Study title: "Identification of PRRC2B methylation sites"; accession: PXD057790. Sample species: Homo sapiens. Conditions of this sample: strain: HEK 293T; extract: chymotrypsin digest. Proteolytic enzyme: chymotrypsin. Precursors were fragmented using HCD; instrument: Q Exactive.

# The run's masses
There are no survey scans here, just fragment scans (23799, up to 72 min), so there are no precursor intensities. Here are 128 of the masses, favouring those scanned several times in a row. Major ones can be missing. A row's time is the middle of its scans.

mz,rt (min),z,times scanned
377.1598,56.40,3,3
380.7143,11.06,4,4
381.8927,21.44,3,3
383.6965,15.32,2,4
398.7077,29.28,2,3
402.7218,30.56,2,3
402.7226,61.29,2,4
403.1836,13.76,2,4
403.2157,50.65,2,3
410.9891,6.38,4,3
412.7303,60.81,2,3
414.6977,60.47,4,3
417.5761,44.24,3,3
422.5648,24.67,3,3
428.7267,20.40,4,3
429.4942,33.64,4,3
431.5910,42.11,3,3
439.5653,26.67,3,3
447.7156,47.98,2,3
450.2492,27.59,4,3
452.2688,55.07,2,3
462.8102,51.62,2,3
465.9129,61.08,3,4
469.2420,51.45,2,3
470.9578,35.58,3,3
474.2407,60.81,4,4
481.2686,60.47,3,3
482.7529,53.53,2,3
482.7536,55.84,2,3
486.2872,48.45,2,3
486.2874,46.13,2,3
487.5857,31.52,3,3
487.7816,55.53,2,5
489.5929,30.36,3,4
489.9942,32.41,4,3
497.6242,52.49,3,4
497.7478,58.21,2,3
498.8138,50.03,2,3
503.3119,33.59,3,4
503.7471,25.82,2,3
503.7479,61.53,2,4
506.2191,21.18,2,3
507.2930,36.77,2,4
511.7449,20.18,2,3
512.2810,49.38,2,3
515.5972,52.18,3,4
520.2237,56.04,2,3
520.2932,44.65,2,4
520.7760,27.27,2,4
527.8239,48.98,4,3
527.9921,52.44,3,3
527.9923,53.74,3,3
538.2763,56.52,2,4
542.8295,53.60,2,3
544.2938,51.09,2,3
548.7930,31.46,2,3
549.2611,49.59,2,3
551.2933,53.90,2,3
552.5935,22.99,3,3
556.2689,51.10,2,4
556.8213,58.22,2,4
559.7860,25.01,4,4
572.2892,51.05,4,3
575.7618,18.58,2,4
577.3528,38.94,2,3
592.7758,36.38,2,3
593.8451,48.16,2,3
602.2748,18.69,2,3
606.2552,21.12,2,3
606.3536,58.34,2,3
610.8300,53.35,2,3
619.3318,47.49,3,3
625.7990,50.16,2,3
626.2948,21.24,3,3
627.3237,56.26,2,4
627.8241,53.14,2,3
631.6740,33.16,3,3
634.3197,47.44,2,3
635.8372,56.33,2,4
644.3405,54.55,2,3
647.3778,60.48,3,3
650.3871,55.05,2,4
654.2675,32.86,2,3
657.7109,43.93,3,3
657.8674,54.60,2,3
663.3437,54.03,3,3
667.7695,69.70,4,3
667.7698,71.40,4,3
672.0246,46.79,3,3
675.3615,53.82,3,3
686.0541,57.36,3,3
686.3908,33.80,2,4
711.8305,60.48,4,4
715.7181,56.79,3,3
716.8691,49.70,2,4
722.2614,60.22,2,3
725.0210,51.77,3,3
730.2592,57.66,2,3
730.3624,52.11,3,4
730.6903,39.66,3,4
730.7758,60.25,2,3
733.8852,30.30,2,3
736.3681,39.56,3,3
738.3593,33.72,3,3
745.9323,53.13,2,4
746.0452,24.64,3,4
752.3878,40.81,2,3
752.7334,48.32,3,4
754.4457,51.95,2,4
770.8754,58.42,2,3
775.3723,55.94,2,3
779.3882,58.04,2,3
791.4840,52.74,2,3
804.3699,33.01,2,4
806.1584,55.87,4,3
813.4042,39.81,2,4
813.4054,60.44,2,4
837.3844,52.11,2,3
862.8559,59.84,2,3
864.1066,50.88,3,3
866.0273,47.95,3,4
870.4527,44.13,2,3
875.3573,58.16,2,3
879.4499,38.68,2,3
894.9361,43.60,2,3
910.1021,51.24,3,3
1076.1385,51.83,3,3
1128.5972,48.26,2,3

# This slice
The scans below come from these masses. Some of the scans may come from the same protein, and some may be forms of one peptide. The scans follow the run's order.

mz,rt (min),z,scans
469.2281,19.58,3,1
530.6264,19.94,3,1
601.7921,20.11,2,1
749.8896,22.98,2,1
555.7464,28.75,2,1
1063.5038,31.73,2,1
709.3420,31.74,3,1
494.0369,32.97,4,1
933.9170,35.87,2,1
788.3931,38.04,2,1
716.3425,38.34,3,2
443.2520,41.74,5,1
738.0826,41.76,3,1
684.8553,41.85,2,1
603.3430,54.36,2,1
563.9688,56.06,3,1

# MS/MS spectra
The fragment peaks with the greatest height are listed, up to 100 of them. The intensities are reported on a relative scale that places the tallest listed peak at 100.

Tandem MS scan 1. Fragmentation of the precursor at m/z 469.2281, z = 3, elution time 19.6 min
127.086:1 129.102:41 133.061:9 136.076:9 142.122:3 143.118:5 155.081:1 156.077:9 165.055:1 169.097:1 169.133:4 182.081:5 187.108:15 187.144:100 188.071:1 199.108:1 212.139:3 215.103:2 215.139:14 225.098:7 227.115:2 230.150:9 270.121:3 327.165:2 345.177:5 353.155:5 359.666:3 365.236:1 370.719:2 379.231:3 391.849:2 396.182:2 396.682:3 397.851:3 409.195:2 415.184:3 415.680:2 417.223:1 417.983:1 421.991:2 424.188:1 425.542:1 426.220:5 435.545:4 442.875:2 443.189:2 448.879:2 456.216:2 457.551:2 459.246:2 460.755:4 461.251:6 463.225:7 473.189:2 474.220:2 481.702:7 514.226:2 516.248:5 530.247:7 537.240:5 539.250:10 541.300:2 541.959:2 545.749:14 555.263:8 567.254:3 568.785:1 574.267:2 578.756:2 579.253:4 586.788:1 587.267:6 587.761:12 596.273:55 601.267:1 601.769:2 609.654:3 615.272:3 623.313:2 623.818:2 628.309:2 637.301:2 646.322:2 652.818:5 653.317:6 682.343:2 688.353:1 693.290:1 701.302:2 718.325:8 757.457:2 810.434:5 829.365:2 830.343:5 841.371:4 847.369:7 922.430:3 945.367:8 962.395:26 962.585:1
Candidates, best first:
1. TLTKDEYERHN [0.99]
Peak labels: 133.061 -> y1 +N; 270.121 -> y2 +H; 426.220 -> y3 +R; 555.263 -> y4 +E; 718.325 -> y5 +Y; 359.666 -> y5²⁺; 847.369 -> y6 +E; 424.188 -> y6²⁺; 962.395 -> y7 +D; 481.702 -> y7²⁺; 545.749 -> y8²⁺ +K; 596.273 -> y9²⁺ +T; 397.851 -> y9³⁺; 652.818 -> y10²⁺ +L; 435.545 -> y10³⁺; 215.139 -> b2 +TL; 688.353 -> b6; 568.785 -> b9²⁺ +YER; 409.195 -> y3-NH3; 701.302 -> y5-NH3; 829.365 -> y6-H2O; 830.343 -> y6-NH3; 415.184 -> y6-H2O²⁺; 415.680 -> y6-NH3²⁺; 945.367 -> y7-NH3; 473.189 -> y7-NH3²⁺; 537.240 -> y8-NH3²⁺; 587.267 -> y9-H2O²⁺; 587.761 -> y9-NH3²⁺; 541.300 -> b5-H2O; 628.309 -> b10-H2O²⁺; 187.144 -> a2; 463.225 -> parent-H2O³⁺; 212.139 -> int. TK-H2O; 230.150 -> int. TK; 327.165 -> int. TKD-H2O; 345.177 -> int. TKD; 474.220 -> int. TKDE; 136.076 -> Y immonium; 653.317 -> y10²⁺ iso1

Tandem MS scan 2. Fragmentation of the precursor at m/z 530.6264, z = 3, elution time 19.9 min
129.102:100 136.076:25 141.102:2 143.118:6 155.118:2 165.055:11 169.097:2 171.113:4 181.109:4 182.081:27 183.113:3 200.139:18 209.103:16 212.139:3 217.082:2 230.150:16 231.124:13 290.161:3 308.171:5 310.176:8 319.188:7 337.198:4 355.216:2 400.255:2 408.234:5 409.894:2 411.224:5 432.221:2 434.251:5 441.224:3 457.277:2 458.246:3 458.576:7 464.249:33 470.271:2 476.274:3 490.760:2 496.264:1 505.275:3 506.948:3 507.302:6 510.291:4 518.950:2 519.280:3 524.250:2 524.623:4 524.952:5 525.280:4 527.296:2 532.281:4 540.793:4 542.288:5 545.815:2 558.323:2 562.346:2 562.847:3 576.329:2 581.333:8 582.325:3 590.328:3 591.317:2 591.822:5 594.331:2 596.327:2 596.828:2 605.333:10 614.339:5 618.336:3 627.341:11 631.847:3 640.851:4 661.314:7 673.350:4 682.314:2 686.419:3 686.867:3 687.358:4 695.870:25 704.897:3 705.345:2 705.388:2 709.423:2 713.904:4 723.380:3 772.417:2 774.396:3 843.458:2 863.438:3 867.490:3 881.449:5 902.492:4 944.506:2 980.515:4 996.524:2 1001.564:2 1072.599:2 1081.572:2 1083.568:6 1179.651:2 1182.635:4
Candidates, best first:
1. AKHAVSEGTKAVTKY [0.99]
Source protein: Histone H2B type 1-D (H2BC5, P58876) (or a close relative)
Peak labels: 182.081 -> y1 +Y; 310.176 -> y2 +K; 411.224 -> y3 +T; 510.291 -> y4 +V; 581.333 -> y5 +A; 709.423 -> y6 +K; 355.216 -> y6²⁺; 867.490 -> y8 +GT; 434.251 -> y8²⁺; 1083.568 -> y10 +SE; 542.288 -> y10²⁺; 1182.635 -> y11 +V; 591.822 -> y11²⁺; 627.341 -> y12²⁺ +A; 695.870 -> y13²⁺ +H; 464.249 -> y13³⁺; 506.948 -> y14³⁺ +K; 200.139 -> b2 +AK; 337.198 -> b3 +H; 408.234 -> b4 +A; 507.302 -> b5 +V; 594.331 -> b6 +S; 723.380 -> b7 +E; 881.449 -> b9 +GT; 441.224 -> b9²⁺; 505.275 -> b10²⁺ +K; 540.793 -> b11²⁺ +A; 1179.651 -> b12 +V; 590.328 -> b12²⁺; 640.851 -> b13²⁺ +T; 704.897 -> b14²⁺ +K; 618.336 -> y12-H2O²⁺; 686.867 -> y13-H2O²⁺; 687.358 -> y13-NH3²⁺; 183.113 -> b2-NH3; 319.188 -> b3-H2O; 576.329 -> b6-H2O; 863.438 -> b9-H2O; 432.221 -> b9-H2O²⁺; 496.264 -> b10-H2O²⁺; 532.281 -> b11-NH3²⁺; 631.847 -> b13-H2O²⁺; 524.623 -> parent-H2O³⁺; 524.952 -> parent-NH3³⁺; 143.118 -> int. AV-CO; 171.113 -> int. AV; 181.109 -> int. HA-CO; 209.103 -> int. HA; 212.139 -> int. TK-H2O; 217.082 -> int. SE; 230.150 -> int. TK; 308.171 -> int. HAV; 400.255 -> int. TKAV; 136.076 -> Y immonium

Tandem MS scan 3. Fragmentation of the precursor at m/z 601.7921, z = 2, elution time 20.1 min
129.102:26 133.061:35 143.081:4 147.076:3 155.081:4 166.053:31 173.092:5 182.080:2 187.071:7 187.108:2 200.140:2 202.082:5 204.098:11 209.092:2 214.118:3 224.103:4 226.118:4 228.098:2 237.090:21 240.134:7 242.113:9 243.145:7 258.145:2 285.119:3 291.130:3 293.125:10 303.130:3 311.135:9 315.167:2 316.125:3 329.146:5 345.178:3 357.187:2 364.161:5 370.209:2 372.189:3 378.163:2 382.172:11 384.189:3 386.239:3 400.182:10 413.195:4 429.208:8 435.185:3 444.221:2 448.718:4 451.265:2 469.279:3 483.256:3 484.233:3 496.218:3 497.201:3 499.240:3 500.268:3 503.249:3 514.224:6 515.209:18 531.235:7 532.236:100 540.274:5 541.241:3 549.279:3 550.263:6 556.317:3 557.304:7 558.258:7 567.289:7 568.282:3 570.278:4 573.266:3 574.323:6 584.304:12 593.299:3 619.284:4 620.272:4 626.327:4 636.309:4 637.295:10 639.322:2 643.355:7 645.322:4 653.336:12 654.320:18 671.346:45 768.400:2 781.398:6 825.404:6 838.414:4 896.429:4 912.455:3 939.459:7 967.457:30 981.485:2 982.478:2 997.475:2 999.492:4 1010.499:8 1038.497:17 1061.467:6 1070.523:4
Candidates, best first:
1. NKNSNIPGSSAN [0.99]
Source protein: Heterogeneous nuclear ribonucleoprotein U-like protein 1 (HNRNPUL1, Q9BUJ2)
Peak labels: 133.061 -> y1 +N; 204.098 -> y2 +A; 291.130 -> y3 +S; 378.163 -> y4 +S; 435.185 -> y5 +G; 532.236 -> y6 +P; 645.322 -> y7 +I; 243.145 -> b2 +NK; 357.187 -> b3 +N; 444.221 -> b4 +S; 558.258 -> b5 +N; 671.346 -> b6 +I; 768.400 -> b7 +P; 912.455 -> b9 +GS; 999.492 -> b10 +S; 1070.523 -> b11 +A; 187.071 -> y2-NH3; 514.224 -> y6-H2O; 515.209 -> y6-NH3; 226.118 -> b2-NH3; 541.241 -> b5-NH3; 653.336 -> b6-H2O; 654.320 -> b6-NH3; 643.355 -> a6; 155.081 -> int. PG; 202.082 -> int. NS; 224.103 -> int. PGS-H2O; 242.113 -> int. PGS; 303.130 -> int. GSSA; 315.167 -> int. SNI; 316.125 -> int. NSN; 329.146 -> int. PGSS; 400.182 -> int. PGSSA; 429.208 -> int. NSNI

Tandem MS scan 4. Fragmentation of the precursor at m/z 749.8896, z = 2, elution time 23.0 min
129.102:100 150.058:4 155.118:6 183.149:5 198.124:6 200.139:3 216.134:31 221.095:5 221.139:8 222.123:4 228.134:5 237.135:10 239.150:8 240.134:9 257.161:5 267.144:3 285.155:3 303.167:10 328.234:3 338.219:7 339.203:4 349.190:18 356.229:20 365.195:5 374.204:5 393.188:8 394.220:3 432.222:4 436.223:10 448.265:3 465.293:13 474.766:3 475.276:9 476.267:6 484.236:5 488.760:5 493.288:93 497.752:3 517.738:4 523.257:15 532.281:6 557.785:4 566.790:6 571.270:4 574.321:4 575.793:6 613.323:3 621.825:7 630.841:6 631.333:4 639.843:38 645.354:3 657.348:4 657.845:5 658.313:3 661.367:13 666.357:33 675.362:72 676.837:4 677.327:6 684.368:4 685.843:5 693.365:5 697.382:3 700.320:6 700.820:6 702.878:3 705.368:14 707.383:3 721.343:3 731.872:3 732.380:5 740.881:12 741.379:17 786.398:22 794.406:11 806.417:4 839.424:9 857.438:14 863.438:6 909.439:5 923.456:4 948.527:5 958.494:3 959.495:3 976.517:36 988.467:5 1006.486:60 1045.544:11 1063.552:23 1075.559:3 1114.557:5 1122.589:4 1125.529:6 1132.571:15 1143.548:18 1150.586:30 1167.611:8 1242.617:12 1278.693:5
Candidates, best first:
1. KQVHPDTGISSKAM [0.99]
Source protein: Histone H2B type 1-D (H2BC5, P58876) (or a close relative)
Peak labels: 150.058 -> y1 +M; 221.095 -> y2 +A; 349.190 -> y3 +K; 436.223 -> y4 +S; 523.257 -> y5 +S; 693.365 -> y7 +GI; 794.406 -> y8 +T; 909.439 -> y9 +D; 1006.486 -> y10 +P; 1143.548 -> y11 +H; 1242.617 -> y12 +V; 685.843 -> y13²⁺ +Q; 257.161 -> b2 +KQ; 356.229 -> b3 +V; 493.288 -> b4 +H; 705.368 -> b6 +PD; 806.417 -> b7 +T; 863.438 -> b8 +G; 432.222 -> b8²⁺; 976.517 -> b9 +I; 488.760 -> b9²⁺; 1063.552 -> b10 +S; 532.281 -> b10²⁺; 1150.586 -> b11 +S; 575.793 -> b11²⁺; 639.843 -> b12²⁺ +K; 675.362 -> b13²⁺ +A; 1125.529 -> y11-H2O; 676.837 -> y13-H2O²⁺; 677.327 -> y13-NH3²⁺; 239.150 -> b2-H2O; 240.134 -> b2-NH3; 338.219 -> b3-H2O; 339.203 -> b3-NH3; 475.276 -> b4-H2O; 476.267 -> b4-NH3; 959.495 -> b9-NH3; 1045.544 -> b10-H2O; 1132.571 -> b11-H2O; 566.790 -> b11-H2O²⁺; 630.841 -> b12-H2O²⁺; 631.333 -> b12-NH3²⁺; 666.357 -> b13-H2O²⁺; 328.234 -> a3; 465.293 -> a4; 948.527 -> a9; 1122.589 -> a11; 740.881 -> parent-H2O²⁺; 741.379 -> parent-NH3²⁺; 198.124 -> int. SK-H2O; 200.139 -> int. KA; 216.134 -> int. SK; 228.134 -> int. QV; 237.135 -> int. VH; 285.155 -> int. SSK-H2O; 303.167 -> int. SSK; 365.195 -> int. QVH; 374.204 -> int. SSKA; 571.270 -> int. PDTGIS

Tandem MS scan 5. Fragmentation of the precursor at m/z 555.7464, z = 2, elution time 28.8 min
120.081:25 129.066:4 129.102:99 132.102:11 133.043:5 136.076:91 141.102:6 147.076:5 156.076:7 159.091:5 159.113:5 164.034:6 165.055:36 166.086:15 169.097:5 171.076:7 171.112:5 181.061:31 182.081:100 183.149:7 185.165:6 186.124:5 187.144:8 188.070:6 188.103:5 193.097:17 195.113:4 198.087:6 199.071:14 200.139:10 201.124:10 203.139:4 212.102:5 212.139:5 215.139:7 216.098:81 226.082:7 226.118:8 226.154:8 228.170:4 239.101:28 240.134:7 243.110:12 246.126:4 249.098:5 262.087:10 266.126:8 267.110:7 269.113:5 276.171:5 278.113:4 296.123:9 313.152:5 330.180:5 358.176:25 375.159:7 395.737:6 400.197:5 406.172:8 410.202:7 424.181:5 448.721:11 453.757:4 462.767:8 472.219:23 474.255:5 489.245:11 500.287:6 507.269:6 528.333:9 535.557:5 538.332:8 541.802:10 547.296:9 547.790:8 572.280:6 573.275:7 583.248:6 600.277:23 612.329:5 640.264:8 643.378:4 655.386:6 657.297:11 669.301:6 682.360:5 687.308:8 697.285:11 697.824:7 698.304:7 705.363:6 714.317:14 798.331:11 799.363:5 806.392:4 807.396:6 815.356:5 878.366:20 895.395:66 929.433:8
Candidates, best first:
1. SQPPYNQGGY [0.99]
Source protein: Heterogeneous nuclear ribonucleoprotein U-like protein 1 (HNRNPUL1, Q9BUJ2)
Peak labels: 182.081 -> y1 +Y; 239.101 -> y2 +G; 296.123 -> y3 +G; 424.181 -> y4 +Q; 798.331 -> y7 +PYN; 895.395 -> y8 +P; 216.098 -> b2 +SQ; 313.152 -> b3 +P; 410.202 -> b4 +P; 573.275 -> b5 +Y; 687.308 -> b6 +N; 815.356 -> b7 +Q; 278.113 -> y3-H2O; 406.172 -> y4-H2O; 878.366 -> y8-NH3; 198.087 -> b2-H2O; 199.071 -> b2-NH3; 669.301 -> b6-H2O; 188.103 -> a2; 243.110 -> int. QGG; 358.176 -> int. PPY; 472.219 -> int. PPYN; 600.277 -> int. PPYNQ; 657.297 -> int. PPYNQG; 136.076 -> Y immonium

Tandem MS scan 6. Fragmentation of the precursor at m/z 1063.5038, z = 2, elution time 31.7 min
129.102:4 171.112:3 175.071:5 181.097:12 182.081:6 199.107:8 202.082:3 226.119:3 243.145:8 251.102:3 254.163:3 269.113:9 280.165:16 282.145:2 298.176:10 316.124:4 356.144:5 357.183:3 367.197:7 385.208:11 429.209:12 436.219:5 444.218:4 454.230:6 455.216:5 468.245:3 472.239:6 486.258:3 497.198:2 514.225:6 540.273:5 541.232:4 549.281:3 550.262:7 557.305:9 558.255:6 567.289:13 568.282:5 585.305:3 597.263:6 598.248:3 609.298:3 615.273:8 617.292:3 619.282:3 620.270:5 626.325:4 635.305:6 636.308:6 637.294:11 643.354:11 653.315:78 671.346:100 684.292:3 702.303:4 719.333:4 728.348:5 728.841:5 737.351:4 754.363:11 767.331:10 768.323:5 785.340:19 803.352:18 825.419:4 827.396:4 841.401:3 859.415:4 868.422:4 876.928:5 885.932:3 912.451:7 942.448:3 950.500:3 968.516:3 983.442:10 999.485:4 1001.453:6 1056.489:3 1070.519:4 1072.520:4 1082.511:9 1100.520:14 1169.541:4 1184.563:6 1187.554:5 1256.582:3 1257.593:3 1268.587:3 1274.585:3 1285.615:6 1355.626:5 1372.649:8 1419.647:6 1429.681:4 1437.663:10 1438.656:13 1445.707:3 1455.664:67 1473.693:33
Compared with scan 3, this peptide measures about 923.42 Da heavier. The peaks in common include scan 3's b2, b3, b4, b5, b6, b9, b10 and b11. Moved by the same mass: that scan's y1 to 1056.489 (y10 here), y6 to 1455.664 (y15 here).
Candidates, best first:
1. NKNSNIPGSSANTSTPTVSSY [0.99]
Source protein: Heterogeneous nuclear ribonucleoprotein U-like protein 1 (HNRNPUL1, Q9BUJ2)
Peak labels: 182.081 -> y1 +Y; 269.113 -> y2 +S; 356.144 -> y3 +S; 455.216 -> y4 +V; 653.315 -> y6 +PT; 754.363 -> y7 +T; 841.401 -> y8 +S; 942.448 -> y9 +T; 1056.489 -> y10 +N; 1455.664 -> y15; 243.145 -> b2 +NK; 357.183 -> b3 +N; 444.218 -> b4 +S; 558.255 -> b5 +N; 671.346 -> b6 +I; 825.419 -> b8 +PG; 912.451 -> b9 +S; 999.485 -> b10 +S; 1070.519 -> b11 +A; 1184.563 -> b12 +N; 1285.615 -> b13 +T; 1372.649 -> b14 +S; 1473.693 -> b15 +T; 737.351 -> b15²⁺; 885.932 -> b18²⁺ +PTV; 251.102 -> y2-H2O; 635.305 -> y6-H2O; 1437.663 -> y15-H2O; 226.119 -> b2-NH3; 541.232 -> b5-NH3; 1268.587 -> b13-NH3; 1355.626 -> b14-NH3; 728.348 -> b15-H2O²⁺; 728.841 -> b15-NH3²⁺; 827.396 -> b17-H2O²⁺; 876.928 -> b18-H2O²⁺; 643.354 -> a6; 1445.707 -> a15; 171.112 -> int. TP-CO; 175.071 -> int. SS; 181.097 -> int. TP-H2O; 199.107 -> int. TP; 202.082 -> int. NS; 280.165 -> int. PTV-H2O; 298.176 -> int. PTV; 316.124 -> int. NSN; 385.208 -> int. PTVS; 429.209 -> int. NSNI; 472.239 -> int. PTVSS; 514.225 -> int. PGSSAN; 1438.656 -> y15-H2O iso1

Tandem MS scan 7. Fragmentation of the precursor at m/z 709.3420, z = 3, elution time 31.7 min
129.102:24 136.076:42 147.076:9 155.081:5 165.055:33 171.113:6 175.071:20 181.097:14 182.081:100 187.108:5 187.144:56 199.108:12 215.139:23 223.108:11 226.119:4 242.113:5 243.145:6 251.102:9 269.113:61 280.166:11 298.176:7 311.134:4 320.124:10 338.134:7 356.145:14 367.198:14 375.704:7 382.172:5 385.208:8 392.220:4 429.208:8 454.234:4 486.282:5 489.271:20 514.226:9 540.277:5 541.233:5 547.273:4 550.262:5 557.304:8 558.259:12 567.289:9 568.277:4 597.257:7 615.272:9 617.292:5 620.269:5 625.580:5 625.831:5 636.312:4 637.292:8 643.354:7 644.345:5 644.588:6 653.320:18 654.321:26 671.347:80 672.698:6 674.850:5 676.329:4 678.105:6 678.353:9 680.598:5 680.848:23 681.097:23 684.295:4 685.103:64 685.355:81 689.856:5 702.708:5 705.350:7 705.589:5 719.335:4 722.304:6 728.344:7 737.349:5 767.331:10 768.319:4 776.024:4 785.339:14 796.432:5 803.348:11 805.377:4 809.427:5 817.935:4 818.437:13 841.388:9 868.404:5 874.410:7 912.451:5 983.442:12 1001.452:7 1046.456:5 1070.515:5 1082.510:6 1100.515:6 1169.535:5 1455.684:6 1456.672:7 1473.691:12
Same neutral mass as scan 6, at another charge and at about the same time. Recurring here: scan 6's b11, b15, b15²⁺, y1, y2, y3, y6 and y8.
Candidates, best first:
1. NKNSNIPGSSANTSTPTVSSY [0.90]
Source protein: Heterogeneous nuclear ribonucleoprotein U-like protein 1 (HNRNPUL1, Q9BUJ2)
Peak labels: 182.081 -> y1 +Y; 269.113 -> y2 +S; 356.145 -> y3 +S; 653.320 -> y6 +PTV; 841.388 -> y8 +ST; 243.145 -> b2 +NK; 558.259 -> b5 +NSN; 671.347 -> b6 +I; 912.451 -> b9 +PGS; 1070.515 -> b11 +SA; 1473.691 -> b15; 737.349 -> b15²⁺; 251.102 -> y2-H2O; 338.134 -> y3-H2O; 226.119 -> b2-NH3; 541.233 -> b5-NH3; 654.321 -> b6-NH3; 1456.672 -> b15-NH3; 728.344 -> b15-H2O²⁺; 643.354 -> a6; 242.113 -> int. PGS; 280.166 -> int. PTV-H2O; 298.176 -> int. PTV; 385.208 -> int. PTVS; 429.208 -> int. NSNI; 514.226 -> int. PGSSAN; 136.076 -> Y immonium

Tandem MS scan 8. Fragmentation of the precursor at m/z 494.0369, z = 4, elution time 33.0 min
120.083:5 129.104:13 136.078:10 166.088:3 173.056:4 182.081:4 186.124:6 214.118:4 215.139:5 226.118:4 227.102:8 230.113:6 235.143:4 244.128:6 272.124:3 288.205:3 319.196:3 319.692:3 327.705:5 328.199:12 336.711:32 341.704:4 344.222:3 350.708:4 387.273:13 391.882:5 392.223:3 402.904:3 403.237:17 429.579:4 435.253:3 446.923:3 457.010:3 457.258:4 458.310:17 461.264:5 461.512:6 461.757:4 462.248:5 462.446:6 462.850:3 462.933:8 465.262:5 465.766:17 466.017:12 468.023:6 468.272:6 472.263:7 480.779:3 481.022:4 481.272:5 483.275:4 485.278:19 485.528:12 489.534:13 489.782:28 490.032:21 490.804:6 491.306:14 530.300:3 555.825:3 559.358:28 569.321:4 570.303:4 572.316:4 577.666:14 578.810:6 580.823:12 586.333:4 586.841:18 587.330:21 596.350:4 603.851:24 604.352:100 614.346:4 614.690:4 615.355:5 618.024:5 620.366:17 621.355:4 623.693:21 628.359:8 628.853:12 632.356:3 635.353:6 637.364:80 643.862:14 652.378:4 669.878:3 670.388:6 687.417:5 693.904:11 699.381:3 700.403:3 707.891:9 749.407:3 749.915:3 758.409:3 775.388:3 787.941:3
Candidates, best first:
1. NKRSTITSREIQTAVRL [0.99]
Source protein: Histone H2B type 1-D (H2BC5, P58876) (or a close relative)
Peak labels: 288.205 -> y2 +RL; 387.273 -> y3 +V; 458.310 -> y4 +A; 559.358 -> y5 +T; 687.417 -> y6 +Q; 586.841 -> y10²⁺; 637.364 -> y11²⁺ +T; 693.904 -> y12²⁺ +I; 462.933 -> y12³⁺; 787.941 -> y14²⁺ +ST; 577.666 -> y15³⁺ +R; 620.366 -> y16³⁺ +K; 587.330 -> b5; 700.403 -> b6 +I; 350.708 -> b6²⁺; 391.882 -> b10³⁺; 643.862 -> b11²⁺ +I; 429.579 -> b11³⁺; 707.891 -> b12²⁺ +Q; 472.263 -> b12³⁺; 758.409 -> b13²⁺ +T; 614.690 -> b16³⁺ +AVR; 670.388 -> y6-NH3; 628.359 -> y11-H2O²⁺; 628.853 -> y11-NH3²⁺; 226.118 -> b2-NH3; 468.272 -> b4-H2O; 569.321 -> b5-H2O; 570.303 -> b5-NH3; 341.704 -> b6-H2O²⁺; 392.223 -> b7-H2O²⁺; 578.810 -> b10-NH3²⁺; 635.353 -> b11-NH3²⁺; 699.381 -> b12-NH3²⁺; 749.407 -> b13-H2O²⁺; 749.915 -> b13-NH3²⁺; 489.534 -> parent-H2O⁴⁺; 489.782 -> parent-NH3⁴⁺; 215.139 -> int. TI; 230.113 -> int. QT; 490.032 -> parent-NH3⁴⁺ iso1

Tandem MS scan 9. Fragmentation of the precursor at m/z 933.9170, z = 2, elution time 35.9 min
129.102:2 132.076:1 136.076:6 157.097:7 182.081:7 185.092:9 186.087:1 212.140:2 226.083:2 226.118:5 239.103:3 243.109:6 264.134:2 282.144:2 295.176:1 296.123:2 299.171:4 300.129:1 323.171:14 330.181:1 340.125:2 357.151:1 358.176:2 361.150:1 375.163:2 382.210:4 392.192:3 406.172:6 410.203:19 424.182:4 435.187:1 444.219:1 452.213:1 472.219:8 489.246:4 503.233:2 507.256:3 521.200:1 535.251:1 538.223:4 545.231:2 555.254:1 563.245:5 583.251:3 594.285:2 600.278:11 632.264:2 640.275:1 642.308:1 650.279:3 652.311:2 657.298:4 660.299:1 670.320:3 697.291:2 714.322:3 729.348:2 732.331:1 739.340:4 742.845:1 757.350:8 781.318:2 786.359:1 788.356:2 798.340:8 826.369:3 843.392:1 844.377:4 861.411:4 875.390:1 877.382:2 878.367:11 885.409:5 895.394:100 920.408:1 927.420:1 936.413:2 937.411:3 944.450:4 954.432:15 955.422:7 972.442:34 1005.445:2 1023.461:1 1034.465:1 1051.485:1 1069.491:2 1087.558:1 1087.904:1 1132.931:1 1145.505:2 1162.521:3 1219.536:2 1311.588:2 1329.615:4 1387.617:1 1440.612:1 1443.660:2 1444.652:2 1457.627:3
Against scan 5, the neutral mass is about 756.34 Da heavier. Shared peaks include scan 5's y1, y2, y3, y4, y7 and y8. Shifted by that mass: that scan's b2 to 972.442 (b9 here), b3 to 1069.491 (b10 here), b5 to 1329.615 (b12 here), b6 to 1443.660 (b13 here).
Candidates, best first:
1. SPPQPSYSQPPYNQGGY [0.99]
Source protein: Heterogeneous nuclear ribonucleoprotein U-like protein 1 (HNRNPUL1, Q9BUJ2)
Peak labels: 182.081 -> y1 +Y; 239.103 -> y2 +G; 296.123 -> y3 +G; 424.182 -> y4 +Q; 538.223 -> y5 +N; 798.340 -> y7 +PY; 895.394 -> y8 +P; 1023.461 -> y9 +Q; 1457.627 -> y13; 185.092 -> b2 +SP; 282.144 -> b3 +P; 410.203 -> b4 +Q; 507.256 -> b5 +P; 594.285 -> b6 +S; 757.350 -> b7 +Y; 844.377 -> b8 +S; 972.442 -> b9 +Q; 1069.491 -> b10 +P; 1329.615 -> b12 +PY; 1443.660 -> b13 +N; 406.172 -> y4-H2O; 521.200 -> y5-NH3; 781.318 -> y7-NH3; 878.367 -> y8-NH3; 1440.612 -> y13-NH3; 264.134 -> b3-H2O; 392.192 -> b4-H2O; 489.246 -> b5-H2O; 739.340 -> b7-H2O; 826.369 -> b8-H2O; 954.432 -> b9-H2O; 955.422 -> b9-NH3; 1051.485 -> b10-H2O; 1311.588 -> b12-H2O; 157.097 -> a2; 382.210 -> a4; 944.450 -> a9; 186.087 -> int. QG; 226.118 -> int. PQ; 243.109 -> int. NQ; 300.129 -> int. NQG; 323.171 -> int. PPQ; 357.151 -> int. NQGG; 358.176 -> int. PPY; 375.163 -> int. PYN; 435.187 -> int. PSYS; 472.219 -> int. PPYN; 563.245 -> int. PSYSQ; 600.278 -> int. PPYNQ; 657.298 -> int. PPYNQG; 660.299 -> int. PQPSYS; 670.320 -> int. PPQPSY; 136.076 -> Y immonium; 1444.652 -> b13 iso1

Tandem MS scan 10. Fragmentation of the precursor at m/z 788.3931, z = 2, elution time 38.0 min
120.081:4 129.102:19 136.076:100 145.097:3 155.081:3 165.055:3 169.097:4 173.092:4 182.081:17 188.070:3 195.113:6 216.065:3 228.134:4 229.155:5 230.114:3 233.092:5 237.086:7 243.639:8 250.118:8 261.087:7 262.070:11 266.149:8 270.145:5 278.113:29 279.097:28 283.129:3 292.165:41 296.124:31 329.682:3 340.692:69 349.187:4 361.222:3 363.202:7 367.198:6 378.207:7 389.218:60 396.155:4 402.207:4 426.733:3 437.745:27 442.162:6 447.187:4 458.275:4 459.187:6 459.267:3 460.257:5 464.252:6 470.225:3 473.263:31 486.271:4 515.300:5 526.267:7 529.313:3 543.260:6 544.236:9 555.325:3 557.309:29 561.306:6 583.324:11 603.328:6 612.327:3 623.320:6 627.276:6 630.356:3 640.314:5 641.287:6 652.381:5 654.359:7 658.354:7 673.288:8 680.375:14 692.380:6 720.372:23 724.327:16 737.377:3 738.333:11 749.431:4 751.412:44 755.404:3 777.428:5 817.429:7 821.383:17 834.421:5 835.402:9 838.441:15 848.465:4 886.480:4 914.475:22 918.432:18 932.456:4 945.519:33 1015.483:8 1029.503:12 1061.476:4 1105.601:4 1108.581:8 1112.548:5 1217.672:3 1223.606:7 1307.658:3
Candidates, best first:
1. TAPPPPPPPPPAYNY [0.99]
Source protein: Heterogeneous nuclear ribonucleoprotein U-like protein 1 (HNRNPUL1, Q9BUJ2)
Peak labels: 182.081 -> y1 +Y; 296.124 -> y2 +N; 459.187 -> y3 +Y; 627.276 -> y5 +PA; 724.327 -> y6 +P; 821.383 -> y7 +P; 918.432 -> y8 +P; 1015.483 -> y9 +P; 1112.548 -> y10 +P; 173.092 -> b2 +TA; 270.145 -> b3 +P; 367.198 -> b4 +P; 464.252 -> b5 +P; 561.306 -> b6 +P; 658.354 -> b7 +P; 755.404 -> b8 +P; 278.113 -> y2-H2O; 279.097 -> y2-NH3; 442.162 -> y3-NH3; 155.081 -> b2-H2O; 349.187 -> b4-H2O; 145.097 -> a2; 266.149 -> int. APP; 292.165 -> int. PPP; 363.202 -> int. APPP; 389.218 -> int. PPPP; 460.257 -> int. PPPPA; 486.271 -> int. PPPPP; 526.267 -> int. PPPAY; 557.309 -> int. PPPPPA; 583.324 -> int. PPPPPP; 623.320 -> int. PPPPAY; 136.076 -> Y immonium

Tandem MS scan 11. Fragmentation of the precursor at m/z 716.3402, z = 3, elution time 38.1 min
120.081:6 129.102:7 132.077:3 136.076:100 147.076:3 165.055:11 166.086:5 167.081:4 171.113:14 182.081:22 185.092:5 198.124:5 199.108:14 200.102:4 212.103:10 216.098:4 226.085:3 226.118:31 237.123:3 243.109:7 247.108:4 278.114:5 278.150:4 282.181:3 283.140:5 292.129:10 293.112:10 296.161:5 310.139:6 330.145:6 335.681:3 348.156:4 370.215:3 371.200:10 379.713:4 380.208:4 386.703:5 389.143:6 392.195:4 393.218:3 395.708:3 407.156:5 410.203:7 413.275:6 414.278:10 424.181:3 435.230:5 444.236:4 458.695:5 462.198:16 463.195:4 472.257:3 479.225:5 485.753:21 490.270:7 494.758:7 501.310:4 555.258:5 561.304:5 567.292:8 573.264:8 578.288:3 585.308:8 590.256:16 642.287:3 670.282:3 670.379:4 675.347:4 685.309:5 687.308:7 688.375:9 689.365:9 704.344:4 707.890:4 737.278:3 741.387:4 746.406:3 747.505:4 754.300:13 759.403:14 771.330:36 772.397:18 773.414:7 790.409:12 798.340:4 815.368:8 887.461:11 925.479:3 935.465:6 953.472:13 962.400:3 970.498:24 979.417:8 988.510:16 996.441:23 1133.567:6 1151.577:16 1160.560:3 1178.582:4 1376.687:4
Candidates, best first:
1. TPPPPPTAQTYPQPSYNQY [0.99]
Source protein: Heterogeneous nuclear ribonucleoprotein U-like protein 1 (HNRNPUL1, Q9BUJ2)
Peak labels: 182.081 -> y1 +Y; 310.139 -> y2 +Q; 424.181 -> y3 +N; 771.330 -> y6 +PSY; 996.441 -> y8 +PQ; 199.108 -> b2 +TP; 296.161 -> b3 +P; 490.270 -> b5 +PP; 759.403 -> b8 +PTA; 887.461 -> b9 +Q; 988.510 -> b10 +T; 1151.577 -> b11 +Y; 1376.687 -> b13 +PQ; 292.129 -> y2-H2O; 293.112 -> y2-NH3; 407.156 -> y3-NH3; 754.300 -> y6-NH3; 979.417 -> y8-NH3; 278.150 -> b3-H2O; 472.257 -> b5-H2O; 741.387 -> b8-H2O; 970.498 -> b10-H2O; 1133.567 -> b11-H2O; 171.113 -> a2; 167.081 -> int. PS-H2O; 185.092 -> int. PS; 198.124 -> int. PQ-CO; 200.102 -> int. AQ; 226.118 -> int. PQ; 243.109 -> int. NQ; 278.114 -> int. YN; 330.145 -> int. PSY-H2O; 348.156 -> int. PSY; 410.203 -> int. PQPS; 462.198 -> int. PSYN; 561.304 -> int. PPPPTA; 573.264 -> int. PQPSY; 590.256 -> int. PSYNQ; 687.308 -> int. PQPSYN; 136.076 -> Y immonium

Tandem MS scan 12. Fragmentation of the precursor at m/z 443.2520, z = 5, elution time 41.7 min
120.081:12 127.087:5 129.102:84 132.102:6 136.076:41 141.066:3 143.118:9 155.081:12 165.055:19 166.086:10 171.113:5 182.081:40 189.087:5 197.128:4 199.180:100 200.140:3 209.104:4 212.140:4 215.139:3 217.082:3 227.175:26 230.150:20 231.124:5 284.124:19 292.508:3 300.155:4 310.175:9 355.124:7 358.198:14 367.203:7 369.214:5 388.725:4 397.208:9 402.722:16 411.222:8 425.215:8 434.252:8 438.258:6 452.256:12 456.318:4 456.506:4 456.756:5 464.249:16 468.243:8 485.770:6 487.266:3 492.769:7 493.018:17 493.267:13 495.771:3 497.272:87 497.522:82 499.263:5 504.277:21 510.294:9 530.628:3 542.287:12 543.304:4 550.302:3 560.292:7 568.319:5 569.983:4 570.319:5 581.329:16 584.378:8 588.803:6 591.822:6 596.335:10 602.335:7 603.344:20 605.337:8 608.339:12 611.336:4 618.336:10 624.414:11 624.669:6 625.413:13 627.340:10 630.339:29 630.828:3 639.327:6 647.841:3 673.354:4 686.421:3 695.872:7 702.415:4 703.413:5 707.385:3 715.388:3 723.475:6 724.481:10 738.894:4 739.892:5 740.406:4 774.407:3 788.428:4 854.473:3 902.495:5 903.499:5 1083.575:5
Compared with scan 2, the neutral mass is about 622.37 Da heavier. The peaks in common include scan 2's y5, y8²⁺, y10, y10²⁺, y11²⁺, y12²⁺, y13²⁺ and y13³⁺.
Candidates, best first:
1. LLPGELAKHAVSEGTKAVTKY [0.99]
Source protein: Histone H2B type 1-D (H2BC5, P58876) (or a close relative)
Peak labels: 182.081 -> y1 +Y; 310.175 -> y2 +K; 411.222 -> y3 +T; 581.329 -> y5 +AV; 434.252 -> y8²⁺ +GTK; 1083.575 -> y10 +SE; 542.287 -> y10²⁺; 591.822 -> y11²⁺ +V; 627.340 -> y12²⁺ +A; 695.872 -> y13²⁺ +H; 464.249 -> y13³⁺; 530.628 -> y15³⁺ +AK; 611.336 -> y17³⁺ +EL; 630.339 -> y18³⁺ +G; 227.175 -> b2 +LL; 510.294 -> b5 +PGE; 568.319 -> b17³⁺; 493.267 -> y4-NH3; 618.336 -> y12-H2O²⁺; 199.180 -> a2; 284.124 -> int. PGE; 300.155 -> int. GEL; 397.208 -> int. LPGE; 468.243 -> int. PGELA; 136.076 -> Y immonium
Likely interfering peptide: KLITPAVVSERL, 3+, precursor 442.61. Ions: 132.102 -> y1; 456.318 -> b4; 504.277 -> y4; 603.344 -> y5; 702.415 -> y6; 723.475 -> b7

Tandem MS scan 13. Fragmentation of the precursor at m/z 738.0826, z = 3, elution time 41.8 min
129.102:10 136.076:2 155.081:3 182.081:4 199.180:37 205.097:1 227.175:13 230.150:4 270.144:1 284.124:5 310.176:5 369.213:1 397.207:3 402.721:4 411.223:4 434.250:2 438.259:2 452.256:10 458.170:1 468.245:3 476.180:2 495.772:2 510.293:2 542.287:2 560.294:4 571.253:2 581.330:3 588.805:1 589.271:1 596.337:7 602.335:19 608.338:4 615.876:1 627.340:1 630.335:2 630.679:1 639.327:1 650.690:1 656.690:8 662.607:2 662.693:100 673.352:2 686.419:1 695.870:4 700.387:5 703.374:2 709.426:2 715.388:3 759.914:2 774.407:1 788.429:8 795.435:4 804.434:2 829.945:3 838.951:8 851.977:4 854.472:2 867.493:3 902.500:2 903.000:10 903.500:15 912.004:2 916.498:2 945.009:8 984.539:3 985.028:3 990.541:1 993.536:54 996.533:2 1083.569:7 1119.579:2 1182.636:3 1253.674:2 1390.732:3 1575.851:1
Same neutral mass as scan 12, in a different charge state and at about the same time. Recurring here: that scan's y2, y3, y5, y8²⁺, y10, y10²⁺, y12²⁺ and y13²⁺.
Candidates, best first:
1. LLPGELAKHAVSEGTKAVTKY [0.99]
Source protein: Histone H2B type 1-D (H2BC5, P58876) (or a close relative)
Peak labels: 182.081 -> y1 +Y; 310.176 -> y2 +K; 411.223 -> y3 +T; 581.330 -> y5 +AV; 709.426 -> y6 +K; 867.493 -> y8 +GT; 434.250 -> y8²⁺; 996.533 -> y9 +E; 1083.569 -> y10 +S; 542.287 -> y10²⁺; 1182.636 -> y11 +V; 1253.674 -> y12 +A; 627.340 -> y12²⁺; 1390.732 -> y13 +H; 695.870 -> y13²⁺; 759.914 -> y14²⁺ +K; 795.435 -> y15²⁺ +A; 916.498 -> y17²⁺ +EL; 945.009 -> y18²⁺ +G; 993.536 -> y19²⁺ +P; 662.693 -> y19³⁺; 700.387 -> y20³⁺ +L; 227.175 -> b2 +LL; 510.293 -> b5 +PGE; 851.977 -> b17²⁺; 984.539 -> y19-H2O²⁺; 985.028 -> y19-NH3²⁺; 199.180 -> a2; 284.124 -> int. PGE; 397.207 -> int. LPGE; 468.245 -> int. PGELA; 596.337 -> int. PGELAK; 136.076 -> Y immonium

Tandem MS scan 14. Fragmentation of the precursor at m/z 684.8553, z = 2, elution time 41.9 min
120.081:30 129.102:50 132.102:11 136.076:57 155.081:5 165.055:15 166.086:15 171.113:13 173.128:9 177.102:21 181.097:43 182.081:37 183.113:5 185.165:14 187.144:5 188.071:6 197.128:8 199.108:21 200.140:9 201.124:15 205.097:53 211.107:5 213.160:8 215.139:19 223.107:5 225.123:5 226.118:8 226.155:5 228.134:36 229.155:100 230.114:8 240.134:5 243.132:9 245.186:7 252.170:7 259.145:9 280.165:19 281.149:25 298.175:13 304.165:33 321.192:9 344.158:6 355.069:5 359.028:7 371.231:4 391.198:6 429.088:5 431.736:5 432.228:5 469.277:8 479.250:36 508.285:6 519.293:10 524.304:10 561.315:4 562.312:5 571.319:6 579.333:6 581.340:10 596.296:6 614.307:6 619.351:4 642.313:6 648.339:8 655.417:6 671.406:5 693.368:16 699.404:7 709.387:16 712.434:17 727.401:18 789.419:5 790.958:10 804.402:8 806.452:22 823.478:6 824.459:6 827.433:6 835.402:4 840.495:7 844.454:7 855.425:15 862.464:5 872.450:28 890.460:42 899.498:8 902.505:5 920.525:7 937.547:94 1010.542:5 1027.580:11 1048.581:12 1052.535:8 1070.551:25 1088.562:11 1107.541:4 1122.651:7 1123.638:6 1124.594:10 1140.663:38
Candidates, best first:
1. ELEKNLYPTVY [0.99]
Source protein: Eukaryotic translation initiation factor 2D (EIF2D, P41214)
Peak labels: 182.081 -> y1 +Y; 281.149 -> y2 +V; 479.250 -> y4 +PT; 642.313 -> y5 +Y; 243.132 -> b2 +EL; 614.307 -> b5 +EKN; 727.401 -> b6 +L; 890.460 -> b7 +Y; 1088.562 -> b9 +PT; 225.123 -> b2-H2O; 596.296 -> b5-H2O; 709.387 -> b6-H2O; 872.450 -> b7-H2O; 1070.551 -> b9-H2O; 215.139 -> a2; 699.404 -> a6; 862.464 -> a7; 280.165 -> int. PTV-H2O; 298.175 -> int. PTV; 371.231 -> int. LEK; 391.198 -> int. NLY; 519.293 -> int. KNLY; 136.076 -> Y immonium

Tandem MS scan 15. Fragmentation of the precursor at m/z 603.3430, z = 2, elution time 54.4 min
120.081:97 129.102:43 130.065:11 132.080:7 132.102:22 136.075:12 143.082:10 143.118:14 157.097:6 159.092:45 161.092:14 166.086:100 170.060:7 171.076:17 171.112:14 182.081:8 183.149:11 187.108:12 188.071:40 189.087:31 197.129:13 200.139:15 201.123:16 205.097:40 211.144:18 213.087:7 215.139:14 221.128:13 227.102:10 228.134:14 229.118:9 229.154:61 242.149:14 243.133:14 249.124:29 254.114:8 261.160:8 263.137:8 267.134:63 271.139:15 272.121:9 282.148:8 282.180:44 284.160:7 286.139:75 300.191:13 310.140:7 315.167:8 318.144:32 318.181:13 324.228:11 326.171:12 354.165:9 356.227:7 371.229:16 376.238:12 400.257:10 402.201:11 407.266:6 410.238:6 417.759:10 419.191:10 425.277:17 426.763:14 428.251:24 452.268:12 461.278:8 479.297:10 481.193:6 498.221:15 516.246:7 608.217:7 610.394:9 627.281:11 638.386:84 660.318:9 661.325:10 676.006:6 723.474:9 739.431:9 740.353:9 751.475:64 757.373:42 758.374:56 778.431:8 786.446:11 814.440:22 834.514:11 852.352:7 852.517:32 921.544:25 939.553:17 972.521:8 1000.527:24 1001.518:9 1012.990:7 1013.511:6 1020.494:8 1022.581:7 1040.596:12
Candidates, best first:
1. KADLPLLTSTF [0.99]
Source protein: Eukaryotic translation initiation factor 2D (EIF2D, P41214)
Peak labels: 166.086 -> y1 +F; 267.134 -> y2 +T; 354.165 -> y3 +S; 778.431 -> y7; 200.139 -> b2 +KA; 315.167 -> b3 +D; 428.251 -> b4 +L; 638.386 -> b6 +PL; 751.475 -> b7 +L; 376.238 -> b7²⁺; 852.517 -> b8 +T; 426.763 -> b8²⁺; 939.553 -> b9 +S; 1040.596 -> b10 +T; 249.124 -> y2-H2O; 410.238 -> b4-H2O; 834.514 -> b8-H2O; 417.759 -> b8-H2O²⁺; 921.544 -> b9-H2O; 461.278 -> b9-H2O²⁺; 1022.581 -> b10-H2O; 400.257 -> a4; 610.394 -> a6; 723.474 -> a7; 324.228 -> int. LPL; 326.171 -> int. DLP; 425.277 -> int. PLLT; 120.081 -> F immonium

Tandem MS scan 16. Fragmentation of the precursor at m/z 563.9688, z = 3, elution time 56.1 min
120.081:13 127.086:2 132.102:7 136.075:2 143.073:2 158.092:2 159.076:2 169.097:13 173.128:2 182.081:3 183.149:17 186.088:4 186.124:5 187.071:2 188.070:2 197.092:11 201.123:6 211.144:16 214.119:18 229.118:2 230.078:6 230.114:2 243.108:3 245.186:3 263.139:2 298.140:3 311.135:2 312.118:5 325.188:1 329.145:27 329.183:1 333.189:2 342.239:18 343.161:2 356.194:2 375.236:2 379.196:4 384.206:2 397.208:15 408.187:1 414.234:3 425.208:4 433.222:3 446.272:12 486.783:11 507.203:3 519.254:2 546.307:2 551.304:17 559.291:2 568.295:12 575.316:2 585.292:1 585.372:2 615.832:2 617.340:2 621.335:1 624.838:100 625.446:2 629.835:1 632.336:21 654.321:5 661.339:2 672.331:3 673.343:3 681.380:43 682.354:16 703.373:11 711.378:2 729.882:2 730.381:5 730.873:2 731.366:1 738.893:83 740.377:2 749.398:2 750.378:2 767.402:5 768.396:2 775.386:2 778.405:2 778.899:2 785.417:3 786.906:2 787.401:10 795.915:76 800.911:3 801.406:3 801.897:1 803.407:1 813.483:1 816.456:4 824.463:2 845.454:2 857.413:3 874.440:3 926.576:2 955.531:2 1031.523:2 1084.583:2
Candidates, best first:
1. VNDIFERIAGEASRL [0.99]
Source protein: Histone H2B type 1-D (H2BC5, P58876) (or a close relative)
Peak labels: 132.102 -> y1 +L; 375.236 -> y3 +SR; 446.272 -> y4 +A; 575.316 -> y5 +E; 632.336 -> y6 +G; 703.373 -> y7 +A; 816.456 -> y8 +I; 486.783 -> y9²⁺ +R; 551.304 -> y10²⁺ +E; 624.838 -> y11²⁺ +F; 681.380 -> y12²⁺ +I; 738.893 -> y13²⁺ +D; 795.915 -> y14²⁺ +N; 214.119 -> b2 +VN; 329.145 -> b3 +D; 874.440 -> b7; 955.531 -> y9-NH3; 1084.583 -> y10-NH3; 615.832 -> y11-H2O²⁺; 729.882 -> y13-H2O²⁺; 730.381 -> y13-NH3²⁺; 786.906 -> y14-H2O²⁺; 787.401 -> y14-NH3²⁺; 197.092 -> b2-NH3; 311.135 -> b3-H2O; 312.118 -> b3-NH3; 857.413 -> b7-NH3; 186.124 -> a2; 845.454 -> parent²⁺; 159.076 -> int. AS; 187.071 -> int. GE; 201.123 -> int. DI-CO; 229.118 -> int. DI; 230.078 -> int. ND; 343.161 -> int. NDI; 433.222 -> int. FER; 546.307 -> int. IFER; 120.081 -> F immonium

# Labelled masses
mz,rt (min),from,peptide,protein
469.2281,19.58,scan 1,TLTKDEYERHN,-
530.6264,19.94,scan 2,AKHAVSEGTKAVTKY,H2BC5 (or a close relative)
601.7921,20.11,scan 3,NKNSNIPGSSAN,HNRNPUL1
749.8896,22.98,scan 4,KQVHPDTGISSKAM,H2BC5 (or a close relative)
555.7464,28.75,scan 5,SQPPYNQGGY,HNRNPUL1
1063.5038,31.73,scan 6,NKNSNIPGSSANTSTPTVSSY,HNRNPUL1
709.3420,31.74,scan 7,NKNSNIPGSSANTSTPTVSSY,HNRNPUL1
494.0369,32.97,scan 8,NKRSTITSREIQTAVRL,H2BC5 (or a close relative)
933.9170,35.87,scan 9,SPPQPSYSQPPYNQGGY,HNRNPUL1
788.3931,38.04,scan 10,TAPPPPPPPPPAYNY,HNRNPUL1
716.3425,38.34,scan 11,TPPPPPTAQTYPQPSYNQY,HNRNPUL1
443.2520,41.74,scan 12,LLPGELAKHAVSEGTKAVTKY,H2BC5 (or a close relative)
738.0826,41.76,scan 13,LLPGELAKHAVSEGTKAVTKY,H2BC5 (or a close relative)
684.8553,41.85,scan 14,ELEKNLYPTVY,EIF2D
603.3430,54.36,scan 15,KADLPLLTSTF,EIF2D
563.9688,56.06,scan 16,VNDIFERIAGEASRL,H2BC5 (or a close relative)

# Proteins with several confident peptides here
- Scans 2, 4, 8, 12, 13 and 16: 5 peptides of Histone H2B type 1-D (H2BC5, P58876). These scans cover residues 47-60, 67-81 and 85-122 of its 126 residues. Each could also come from a close relative.
- Scans 3, 5, 6, 7, 9, 10 and 11: 6 peptides of Heterogeneous nuclear ribonucleoprotein U-like protein 1 (HNRNPUL1, Q9BUJ2). These scans cover residues 730-767, 772-786 and 798-816 of its 856 residues.
- Scans 14 and 15: 2 peptides of Eukaryotic translation initiation factor 2D (EIF2D, P41214). These scans cover residues 74-84 and 282-292 of its 584 residues.